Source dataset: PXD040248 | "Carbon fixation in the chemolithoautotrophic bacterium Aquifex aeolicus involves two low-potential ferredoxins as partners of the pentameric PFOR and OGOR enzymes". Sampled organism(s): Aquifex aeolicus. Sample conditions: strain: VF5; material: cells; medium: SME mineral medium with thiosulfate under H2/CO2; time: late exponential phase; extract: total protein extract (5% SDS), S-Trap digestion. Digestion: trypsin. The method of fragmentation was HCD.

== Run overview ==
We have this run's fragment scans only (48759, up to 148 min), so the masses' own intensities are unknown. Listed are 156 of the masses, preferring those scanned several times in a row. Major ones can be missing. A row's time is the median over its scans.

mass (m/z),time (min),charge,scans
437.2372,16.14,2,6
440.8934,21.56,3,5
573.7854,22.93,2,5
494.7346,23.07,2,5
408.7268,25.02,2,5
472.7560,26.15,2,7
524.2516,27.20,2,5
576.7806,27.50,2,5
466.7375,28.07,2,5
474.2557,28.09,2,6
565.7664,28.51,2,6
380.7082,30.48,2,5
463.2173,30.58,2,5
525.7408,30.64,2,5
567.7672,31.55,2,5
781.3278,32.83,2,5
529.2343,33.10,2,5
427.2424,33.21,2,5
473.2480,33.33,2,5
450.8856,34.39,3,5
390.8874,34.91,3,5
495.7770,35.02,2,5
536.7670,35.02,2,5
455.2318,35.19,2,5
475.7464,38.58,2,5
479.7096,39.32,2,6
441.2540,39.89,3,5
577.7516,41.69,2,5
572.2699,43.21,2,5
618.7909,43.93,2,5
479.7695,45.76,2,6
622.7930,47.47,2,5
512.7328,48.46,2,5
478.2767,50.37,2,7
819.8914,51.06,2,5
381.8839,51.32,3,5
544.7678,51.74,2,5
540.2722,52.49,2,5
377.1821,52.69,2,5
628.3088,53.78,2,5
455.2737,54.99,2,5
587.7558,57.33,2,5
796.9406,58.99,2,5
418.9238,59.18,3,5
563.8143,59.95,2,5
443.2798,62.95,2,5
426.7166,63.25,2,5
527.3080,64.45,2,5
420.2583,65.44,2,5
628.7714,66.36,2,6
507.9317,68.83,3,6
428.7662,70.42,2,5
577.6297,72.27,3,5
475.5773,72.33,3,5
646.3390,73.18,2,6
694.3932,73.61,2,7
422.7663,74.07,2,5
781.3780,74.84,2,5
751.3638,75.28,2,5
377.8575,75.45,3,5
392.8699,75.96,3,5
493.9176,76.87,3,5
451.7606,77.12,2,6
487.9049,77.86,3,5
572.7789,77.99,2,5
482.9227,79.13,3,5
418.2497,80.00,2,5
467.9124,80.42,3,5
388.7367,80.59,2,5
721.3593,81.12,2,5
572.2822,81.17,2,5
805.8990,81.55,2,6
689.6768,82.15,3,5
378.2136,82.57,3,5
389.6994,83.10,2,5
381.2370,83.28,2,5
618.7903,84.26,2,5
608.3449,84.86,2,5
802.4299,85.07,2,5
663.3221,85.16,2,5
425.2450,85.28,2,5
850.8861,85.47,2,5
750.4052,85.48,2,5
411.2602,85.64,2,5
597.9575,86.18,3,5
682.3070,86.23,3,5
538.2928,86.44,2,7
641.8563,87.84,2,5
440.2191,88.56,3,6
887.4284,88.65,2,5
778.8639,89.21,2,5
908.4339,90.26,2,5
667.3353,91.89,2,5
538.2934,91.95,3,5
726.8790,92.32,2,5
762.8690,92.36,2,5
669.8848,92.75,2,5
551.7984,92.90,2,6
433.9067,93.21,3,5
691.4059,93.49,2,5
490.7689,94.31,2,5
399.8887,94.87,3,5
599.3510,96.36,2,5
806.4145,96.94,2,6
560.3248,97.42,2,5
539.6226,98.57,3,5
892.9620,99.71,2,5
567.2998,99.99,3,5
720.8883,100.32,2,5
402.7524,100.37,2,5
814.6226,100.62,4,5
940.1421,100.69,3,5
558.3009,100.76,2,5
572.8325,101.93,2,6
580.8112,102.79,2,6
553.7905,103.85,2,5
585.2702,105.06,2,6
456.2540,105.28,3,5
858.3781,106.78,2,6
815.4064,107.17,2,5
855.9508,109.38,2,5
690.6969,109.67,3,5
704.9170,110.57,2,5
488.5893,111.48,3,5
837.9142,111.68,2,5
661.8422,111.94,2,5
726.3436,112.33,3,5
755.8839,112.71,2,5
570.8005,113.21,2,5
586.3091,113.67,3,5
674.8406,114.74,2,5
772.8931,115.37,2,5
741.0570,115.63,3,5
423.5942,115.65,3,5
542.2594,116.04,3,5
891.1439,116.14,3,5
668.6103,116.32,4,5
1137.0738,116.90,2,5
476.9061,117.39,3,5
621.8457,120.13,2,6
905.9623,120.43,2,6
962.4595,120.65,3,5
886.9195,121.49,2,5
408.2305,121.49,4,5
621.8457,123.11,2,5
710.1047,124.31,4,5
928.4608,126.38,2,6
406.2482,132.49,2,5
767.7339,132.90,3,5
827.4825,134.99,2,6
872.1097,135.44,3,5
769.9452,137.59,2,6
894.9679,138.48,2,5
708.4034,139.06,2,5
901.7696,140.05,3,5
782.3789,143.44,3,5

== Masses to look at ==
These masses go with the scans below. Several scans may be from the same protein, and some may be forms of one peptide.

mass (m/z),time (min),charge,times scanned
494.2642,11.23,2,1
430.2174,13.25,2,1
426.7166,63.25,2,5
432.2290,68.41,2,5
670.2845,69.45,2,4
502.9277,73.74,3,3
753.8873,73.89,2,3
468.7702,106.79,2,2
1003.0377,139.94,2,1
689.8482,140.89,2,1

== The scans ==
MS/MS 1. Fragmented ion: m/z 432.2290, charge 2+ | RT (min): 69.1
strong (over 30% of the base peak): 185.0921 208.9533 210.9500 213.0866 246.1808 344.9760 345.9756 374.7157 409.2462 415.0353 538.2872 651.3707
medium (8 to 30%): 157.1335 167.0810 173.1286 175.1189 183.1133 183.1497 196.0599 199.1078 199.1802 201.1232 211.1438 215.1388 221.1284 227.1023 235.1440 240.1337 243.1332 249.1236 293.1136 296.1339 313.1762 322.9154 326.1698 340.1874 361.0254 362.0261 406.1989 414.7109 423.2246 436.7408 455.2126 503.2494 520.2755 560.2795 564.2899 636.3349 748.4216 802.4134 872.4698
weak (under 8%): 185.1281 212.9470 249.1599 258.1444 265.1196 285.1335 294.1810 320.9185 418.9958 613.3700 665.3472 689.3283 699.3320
Peak annotations:
183.1497,internal PL-28
185.0921,a2
211.1438,internal PL
213.0866,b2
215.1388,internal LE-28
243.1332,internal LE
246.1808,y2
265.1196,internal EY-28
293.1136,internal EY
326.1698,b3
340.1874,internal PLE
374.7157,y6^2
406.1989,internal LEY
409.2462,y3
423.2246,p-18^2
455.2126,b4
503.2494,internal PLEY
520.2755,y4-18
538.2872,y4
651.3707,y5
699.3320,b6-18
748.4216,y6
Suggested sequence: DPLEYVK, 0.99
Source protein: Flavocytochrome C sulfide dehydrogenase (dhsU, O66598)

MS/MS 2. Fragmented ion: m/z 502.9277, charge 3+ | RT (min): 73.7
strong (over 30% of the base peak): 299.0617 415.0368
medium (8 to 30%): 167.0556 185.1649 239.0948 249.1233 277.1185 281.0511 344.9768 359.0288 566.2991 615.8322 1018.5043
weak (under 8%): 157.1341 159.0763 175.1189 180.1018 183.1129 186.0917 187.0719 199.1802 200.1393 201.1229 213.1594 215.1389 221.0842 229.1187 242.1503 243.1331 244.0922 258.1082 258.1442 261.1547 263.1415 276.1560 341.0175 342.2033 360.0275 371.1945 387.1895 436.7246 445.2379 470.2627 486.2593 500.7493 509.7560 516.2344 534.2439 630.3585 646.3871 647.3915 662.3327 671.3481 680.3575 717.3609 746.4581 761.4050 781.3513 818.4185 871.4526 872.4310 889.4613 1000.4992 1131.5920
Peak annotations:
249.1233,a2
258.1442,y2-18
276.1560,y2
277.1185,b2
342.2033,internal EVI
371.1945,internal IEQ
387.1895,y3-18
436.7246,y7-17^2
445.2379,y7^2
470.2627,internal VIEQ
486.2593,internal VKEE
500.7493,y8-18^2
509.7560,y8^2
516.2344,y4-18
534.2439,y4
566.2991,y9^2
615.8322,y10^2
662.3327,y5
671.3481,y11-18^2
680.3575,y11^2
761.4050,y6
871.4526,y7-18
872.4310,y7-17
889.4613,y7
1000.4992,y8-18
1018.5043,y8
1131.5920,y9
Suggested sequence: FEVIEQVKEEEK, 0.99
Source protein: Folate-binding protein YgfZ (aq_2004, O67807)

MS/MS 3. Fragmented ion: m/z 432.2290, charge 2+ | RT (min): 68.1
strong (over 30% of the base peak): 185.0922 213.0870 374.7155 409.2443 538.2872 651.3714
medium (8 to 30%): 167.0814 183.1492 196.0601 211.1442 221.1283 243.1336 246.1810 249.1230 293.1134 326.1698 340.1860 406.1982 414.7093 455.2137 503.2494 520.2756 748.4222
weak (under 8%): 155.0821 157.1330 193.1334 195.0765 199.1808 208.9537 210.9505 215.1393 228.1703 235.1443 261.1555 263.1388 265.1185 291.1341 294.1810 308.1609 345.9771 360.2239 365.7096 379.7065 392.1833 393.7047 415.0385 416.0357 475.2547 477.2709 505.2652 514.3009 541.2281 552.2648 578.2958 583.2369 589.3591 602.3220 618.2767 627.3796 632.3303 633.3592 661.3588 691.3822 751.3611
The same precursor as scan 1. The peaks in common include that scan's b3, b4, y2, y3, y4, y5, y6 and y6^2.
Peak annotations:
183.1492,internal PL-28
185.0922,a2
195.0765,b2-18
211.1442,internal PL
213.0870,b2
215.1393,internal LE-28
228.1703,y2-18
235.1443,internal YV-28
243.1336,internal LE
246.1810,y2
263.1388,internal YV
265.1185,internal EY-28
293.1134,internal EY
308.1609,b3-18
326.1698,b3
340.1860,internal PLE
365.7096,y6-18^2
374.7155,y6^2
392.1833,internal EYV
406.1982,internal LEY
409.2443,y3
455.2137,b4
503.2494,internal PLEY
505.2652,internal LEYV
520.2756,y4-18
538.2872,y4
602.3220,internal PLEYV
618.2767,b5
633.3592,y5-18
651.3714,y5
748.4222,y6
Suggested sequence: DPLEYVK, 0.99
Source protein: Flavocytochrome C sulfide dehydrogenase (dhsU, O66598)

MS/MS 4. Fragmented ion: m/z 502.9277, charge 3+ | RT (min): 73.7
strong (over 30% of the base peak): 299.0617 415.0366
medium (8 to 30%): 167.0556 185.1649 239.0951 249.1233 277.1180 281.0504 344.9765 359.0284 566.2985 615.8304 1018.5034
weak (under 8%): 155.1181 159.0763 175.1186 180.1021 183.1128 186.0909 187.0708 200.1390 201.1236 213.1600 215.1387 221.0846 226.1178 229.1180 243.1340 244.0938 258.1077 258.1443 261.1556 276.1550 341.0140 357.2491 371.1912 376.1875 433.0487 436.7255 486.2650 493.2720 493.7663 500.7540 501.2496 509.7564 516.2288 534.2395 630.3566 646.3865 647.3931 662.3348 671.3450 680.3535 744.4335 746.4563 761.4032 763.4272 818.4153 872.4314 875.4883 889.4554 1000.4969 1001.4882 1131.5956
Same precursor as scan 2 and at about the same time. The peaks in common include that scan's y6, y7, y8, y8^2, y9, y9^2, y10^2 and y11^2.
Peak annotations:
249.1233,a2
258.1443,y2-18
276.1550,y2
277.1180,b2
371.1912,internal IEQ
376.1875,b3
436.7255,y7-17^2
500.7540,y8-18^2
509.7564,y8^2
516.2288,y4-18
534.2395,y4
566.2985,y9^2
615.8304,y10^2
662.3348,y5
671.3450,y11-18^2
680.3535,y11^2
761.4032,y6
872.4314,y7-17
889.4554,y7
1000.4969,y8-18
1018.5034,y8
1131.5956,y9
Suggested sequence: FEVIEQVKEEEK, 0.99
Source protein: Folate-binding protein YgfZ (aq_2004, O67807)

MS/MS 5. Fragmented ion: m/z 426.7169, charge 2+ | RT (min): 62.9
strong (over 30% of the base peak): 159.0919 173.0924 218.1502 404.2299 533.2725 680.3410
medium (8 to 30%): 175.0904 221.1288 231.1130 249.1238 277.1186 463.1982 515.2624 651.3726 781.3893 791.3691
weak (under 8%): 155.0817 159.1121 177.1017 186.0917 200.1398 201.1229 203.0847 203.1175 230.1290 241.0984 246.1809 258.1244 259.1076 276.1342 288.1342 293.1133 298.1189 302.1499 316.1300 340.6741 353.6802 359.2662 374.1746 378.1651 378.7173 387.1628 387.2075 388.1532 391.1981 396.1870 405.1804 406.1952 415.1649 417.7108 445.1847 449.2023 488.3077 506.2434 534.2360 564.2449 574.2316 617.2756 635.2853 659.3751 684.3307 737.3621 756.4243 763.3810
Peak annotations:
155.0817,b2-18
159.0919,imm(W)
173.0924,b2
200.1398,y2-18
201.1229,y2-17
218.1502,y2
221.1288,internal TF-28
230.1290,internal WA-28
231.1130,internal TF-18
249.1238,internal TF
258.1244,internal WA
259.1076,internal FE-18
277.1186,internal FE
288.1342,internal EW-28
298.1189,internal EW-18
302.1499,b3-18
316.1300,internal EW
340.6741,y5^2
378.1651,internal TFE
387.2075,y3-17
391.1981,y6^2
404.2299,y3
417.7108,p-18^2
445.1847,internal FEW-18
449.2023,b4
463.1982,internal FEW
515.2624,y4-18
533.2725,y4
534.2360,internal FEWA
564.2449,internal TFEW
617.2756,b5-18
635.2853,b5
680.3410,y5
763.3810,y6-18
781.3893,y6
Suggested sequence: ATFEWAK, 0.99
Source protein: Flavocytochrome C sulfide dehydrogenase (dhsU, O66598)

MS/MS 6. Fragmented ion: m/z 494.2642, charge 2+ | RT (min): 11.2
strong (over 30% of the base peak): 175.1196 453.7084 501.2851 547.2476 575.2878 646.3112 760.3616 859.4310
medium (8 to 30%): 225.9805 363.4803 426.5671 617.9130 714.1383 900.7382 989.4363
Peak annotations:
175.1196,y1
547.2476,y4
760.3616,y6
859.4310,y7
Suggested sequence: KVNVENER, 0.99
Source protein: Flavocytochrome C sulfide dehydrogenase (dhsU, O66598)

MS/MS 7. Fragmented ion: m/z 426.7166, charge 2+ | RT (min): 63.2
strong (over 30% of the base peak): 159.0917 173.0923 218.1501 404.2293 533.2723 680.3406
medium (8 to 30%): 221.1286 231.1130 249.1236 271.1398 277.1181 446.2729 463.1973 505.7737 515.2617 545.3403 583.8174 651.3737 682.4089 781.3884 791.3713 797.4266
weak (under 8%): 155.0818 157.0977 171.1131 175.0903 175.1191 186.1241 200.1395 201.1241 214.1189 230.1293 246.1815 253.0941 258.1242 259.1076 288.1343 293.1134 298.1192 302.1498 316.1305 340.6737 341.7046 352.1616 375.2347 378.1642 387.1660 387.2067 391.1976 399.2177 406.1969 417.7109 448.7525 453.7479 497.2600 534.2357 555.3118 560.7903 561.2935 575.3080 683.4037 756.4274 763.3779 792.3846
The same precursor as scan 5 and at about the same time. Shared peaks include scan 5's b2, y2, y3, y4, y5, y5^2, y6 and y6^2.
Peak annotations:
155.0818,b2-18
159.0917,imm(W)
173.0923,b2
200.1395,y2-18
201.1241,y2-17
218.1501,y2
221.1286,internal TF-28
230.1293,internal WA-28
231.1130,internal TF-18
249.1236,internal TF
258.1242,internal WA
259.1076,internal FE-18
277.1181,internal FE
288.1343,internal EW-28
298.1192,internal EW-18
302.1498,b3-18
316.1305,internal EW
340.6737,y5^2
378.1642,internal TFE
387.1660,internal EWA
387.2067,y3-17
391.1976,y6^2
404.2293,y3
417.7109,p-18^2
463.1973,internal FEW
515.2617,y4-18
533.2723,y4
534.2357,internal FEWA
680.3406,y5
763.3779,y6-18
781.3884,y6
Suggested sequence: ATFEWAK, 0.99
Source protein: Flavocytochrome C sulfide dehydrogenase (dhsU, O66598)

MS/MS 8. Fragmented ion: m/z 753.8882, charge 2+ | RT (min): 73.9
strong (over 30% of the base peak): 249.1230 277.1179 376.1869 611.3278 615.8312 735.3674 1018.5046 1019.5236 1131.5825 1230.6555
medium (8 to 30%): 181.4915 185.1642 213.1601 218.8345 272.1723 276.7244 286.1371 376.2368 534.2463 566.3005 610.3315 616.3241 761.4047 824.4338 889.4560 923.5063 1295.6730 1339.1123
The same neutral mass as scan 2, at another charge and at about the same time. The peaks in common include that scan's b2, y4, y6, y7, y8, y9, y9^2 and y10^2.
Peak annotations:
249.1230,a2
277.1179,b2
376.1869,b3
534.2463,y4
566.3005,y9^2
615.8312,y10^2
761.4047,y6
889.4560,y7
1018.5046,y8
1131.5825,y9
1230.6555,y10
Suggested sequence: FEVIEQVKEEEK, 0.99
Source protein: Folate-binding protein YgfZ (aq_2004, O67807)
Another precursor seems to contribute: IVEGSVVNVPPQGGR (2+, m/z 754.41): b2 213.1601, y6 611.3278, y8 824.4338, y9 923.5063, y13 1295.6730

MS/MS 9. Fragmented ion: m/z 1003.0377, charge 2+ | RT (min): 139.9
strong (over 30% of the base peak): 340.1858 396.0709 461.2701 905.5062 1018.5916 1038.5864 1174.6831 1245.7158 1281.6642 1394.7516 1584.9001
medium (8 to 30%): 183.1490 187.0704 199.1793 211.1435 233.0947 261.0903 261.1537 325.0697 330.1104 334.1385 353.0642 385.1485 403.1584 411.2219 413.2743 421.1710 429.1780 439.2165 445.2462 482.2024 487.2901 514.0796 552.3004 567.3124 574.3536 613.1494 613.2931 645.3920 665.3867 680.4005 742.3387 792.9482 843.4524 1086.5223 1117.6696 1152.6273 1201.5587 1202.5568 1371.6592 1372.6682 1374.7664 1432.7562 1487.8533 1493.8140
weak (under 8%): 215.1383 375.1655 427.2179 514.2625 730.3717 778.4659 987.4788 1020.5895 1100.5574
Peak annotations:
183.1490,internal PL-28
187.0704,b2
211.1435,internal PL
261.1537,y2
334.1385,b3
340.1858,internal PLE
403.1584,b4-18
411.2219,internal PLEA
421.1710,b4
427.2179,internal SPLE
445.2462,internal FSPL
461.2701,y4
567.3124,internal PLEAGV
574.3536,y5
613.2931,b6-18
645.3920,y6
742.3387,b7-18
792.9482,y15^2
905.5062,y8
987.4788,b10
1018.5916,y9
1100.5574,b11
1117.6696,y10
1174.6831,y11
1245.7158,y12
1374.7664,y13
1487.8533,y14
1584.9001,y15
Suggested sequence: EGFSPLEAGVLPYAISLNK, 0.99
Source protein: Folate-binding protein YgfZ (aq_2004, O67807)

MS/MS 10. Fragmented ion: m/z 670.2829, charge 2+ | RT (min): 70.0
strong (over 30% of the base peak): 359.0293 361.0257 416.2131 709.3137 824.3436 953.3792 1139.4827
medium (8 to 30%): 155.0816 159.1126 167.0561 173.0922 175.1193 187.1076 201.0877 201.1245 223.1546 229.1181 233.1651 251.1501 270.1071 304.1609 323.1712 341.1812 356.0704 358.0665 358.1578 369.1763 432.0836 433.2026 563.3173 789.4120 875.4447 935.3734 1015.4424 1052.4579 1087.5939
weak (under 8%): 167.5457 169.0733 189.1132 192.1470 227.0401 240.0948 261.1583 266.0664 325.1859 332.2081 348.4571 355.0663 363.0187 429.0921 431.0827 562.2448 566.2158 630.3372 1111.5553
Peak annotations:
159.1126,internal SV-28
173.0922,a2
175.1193,y1
187.1076,internal SV
201.0877,b2
201.1245,internal VE-28
229.1181,internal VE
270.1071,b3-18
304.1609,y2
369.1763,b4-18
433.2026,y3
562.2448,y4
709.3137,y5
824.3436,y6
935.3734,y7-18
953.3792,y7
1052.4579,y8
1139.4827,y9
Suggested sequence: EASVEDFEEER, 0.99
Source protein: Folate-binding protein YgfZ (aq_2004, O67807)

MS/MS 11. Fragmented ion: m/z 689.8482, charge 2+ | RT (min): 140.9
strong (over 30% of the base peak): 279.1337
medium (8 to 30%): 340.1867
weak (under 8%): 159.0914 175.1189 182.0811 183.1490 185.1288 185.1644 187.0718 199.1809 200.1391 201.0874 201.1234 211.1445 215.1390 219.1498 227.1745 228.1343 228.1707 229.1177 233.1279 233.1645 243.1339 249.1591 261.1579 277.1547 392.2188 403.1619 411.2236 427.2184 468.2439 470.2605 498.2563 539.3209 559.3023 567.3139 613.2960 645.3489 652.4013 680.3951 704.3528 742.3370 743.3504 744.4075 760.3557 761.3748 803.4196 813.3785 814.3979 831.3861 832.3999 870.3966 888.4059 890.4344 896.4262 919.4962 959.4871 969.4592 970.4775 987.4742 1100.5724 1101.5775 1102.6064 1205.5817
Against scan 9, this peptide measures about 626.38 Da lighter. The peaks in common include that scan's b2, b10 and b11. Shifted by that mass: that scan's y8 to 279.1337 (y2 here), y9 to 392.2188 (y3 here).
Peak annotations:
182.0811,y1
183.1490,internal PL-28
187.0718,b2
201.0874,internal EA
211.1445,internal PL
215.1390,internal LE-28
228.1343,internal AGV
243.1339,internal LE
279.1337,y2
340.1867,internal PLE
392.2188,y3
403.1619,b4-18
411.2236,internal PLEA
427.2184,internal SPLE
468.2439,internal PLEAG
567.3139,internal PLEAGV
613.2960,b6-18
742.3370,b7-18
760.3557,b7
813.3785,b8-18
831.3861,b8
870.3966,b9-18
888.4059,b9
959.4871,a10
969.4592,b10-18
987.4742,b10
1100.5724,b11
1101.5775,b11 M+1
Suggested sequence: EGFSPLEAGVLPY, 0.99
Source protein: Folate-binding protein YgfZ (aq_2004, O67807)

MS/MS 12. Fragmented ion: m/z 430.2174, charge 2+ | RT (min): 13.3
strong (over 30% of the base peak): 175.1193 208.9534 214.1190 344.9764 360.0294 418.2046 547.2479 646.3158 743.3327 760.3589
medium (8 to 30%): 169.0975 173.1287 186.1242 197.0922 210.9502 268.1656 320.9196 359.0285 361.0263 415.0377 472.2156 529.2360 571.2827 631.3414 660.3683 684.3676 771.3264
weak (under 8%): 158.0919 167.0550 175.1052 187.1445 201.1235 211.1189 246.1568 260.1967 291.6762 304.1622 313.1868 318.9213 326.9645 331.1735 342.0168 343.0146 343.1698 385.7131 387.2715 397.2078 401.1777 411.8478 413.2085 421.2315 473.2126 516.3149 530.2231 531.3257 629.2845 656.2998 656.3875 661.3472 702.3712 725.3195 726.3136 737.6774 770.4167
Compared with scan 6, this peptide measures about 128.09 Da lighter. Recurring here: scan 6's y1, y4 and y6.
Peak annotations:
158.0919,y1-17
175.1193,y1
186.1242,a2
197.0922,b2-17
214.1190,b2
304.1622,y2
313.1868,b3
401.1777,y3-17
418.2046,y3
529.2360,y4-18
530.2231,y4-17
547.2479,y4
629.2845,y5-17
646.3158,y5
743.3327,y6-17
760.3589,y6
Suggested sequence: VNVENER, 0.99
Source protein: Flavocytochrome C sulfide dehydrogenase (dhsU, O66598)
Another precursor seems to contribute: ARDEVLR (2+, m/z 429.74): b3 343.1698, y3 387.2715, b4 472.2156, y4 516.3149, b5 571.2827, y5 631.3414, b6 684.3676

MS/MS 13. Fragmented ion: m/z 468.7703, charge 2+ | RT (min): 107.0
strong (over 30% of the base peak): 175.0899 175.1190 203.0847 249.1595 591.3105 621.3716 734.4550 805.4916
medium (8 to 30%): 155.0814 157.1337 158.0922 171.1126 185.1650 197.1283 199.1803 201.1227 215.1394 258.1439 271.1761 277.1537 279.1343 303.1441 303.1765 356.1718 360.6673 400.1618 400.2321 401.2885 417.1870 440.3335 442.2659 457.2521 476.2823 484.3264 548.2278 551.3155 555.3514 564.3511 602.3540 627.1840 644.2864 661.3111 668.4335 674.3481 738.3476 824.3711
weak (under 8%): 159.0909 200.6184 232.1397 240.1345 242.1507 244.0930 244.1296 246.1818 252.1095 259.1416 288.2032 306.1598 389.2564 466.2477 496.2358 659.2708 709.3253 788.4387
Peak annotations:
158.0922,y1-17
171.1126,internal LG
175.0899,a2
175.1190,y1
203.0847,b2
242.1507,internal ALG
249.1595,internal YI-28
271.1761,y2-17
277.1537,internal YI
288.2032,y2
401.2885,y3
564.3511,y4
621.3716,y5
734.4550,y6
805.4916,y7
Suggested sequence: MALGYILR, 0.99
Source protein: Folate-binding protein YgfZ (aq_2004, O67807)
Another precursor seems to contribute: KDVVILM(+15.99)DSLTR (3+, m/z 469.26): b2 244.1296, b4 442.2659, y4 476.2823, b5 555.3514, y5 591.3105, b6 668.4335, y6 738.3476

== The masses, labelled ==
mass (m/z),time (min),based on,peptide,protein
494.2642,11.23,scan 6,KVNVENER,dhsU
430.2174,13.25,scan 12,VNVENER,dhsU
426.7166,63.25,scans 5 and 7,ATFEWAK,dhsU
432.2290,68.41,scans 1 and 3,DPLEYVK,dhsU
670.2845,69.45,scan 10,EASVEDFEEER,Folate-binding protein YgfZ (O67807)
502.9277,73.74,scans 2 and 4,FEVIEQVKEEEK,Folate-binding protein YgfZ (O67807)
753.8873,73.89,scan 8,FEVIEQVKEEEK,Folate-binding protein YgfZ (O67807)
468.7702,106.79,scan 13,MALGYILR,Folate-binding protein YgfZ (O67807)
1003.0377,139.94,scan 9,EGFSPLEAGVLPYAISLNK,Folate-binding protein YgfZ (O67807)
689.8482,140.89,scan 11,EGFSPLEAGVLPY,Folate-binding protein YgfZ (O67807)

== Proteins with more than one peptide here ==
- Scans 1, 3, 5, 6, 7 and 12: 4 peptides of Flavocytochrome C sulfide dehydrogenase (dhsU, O66598). These scans cover residues 365-371, 408-415 and 422-428 of its 436 residues.
- Scans 2, 4, 8, 9, 10, 11 and 13: 5 peptides of Folate-binding protein YgfZ (aq_2004, O67807). These scans cover residues 21-31, 45-63, 88-99 and 119-126 of its 153 residues.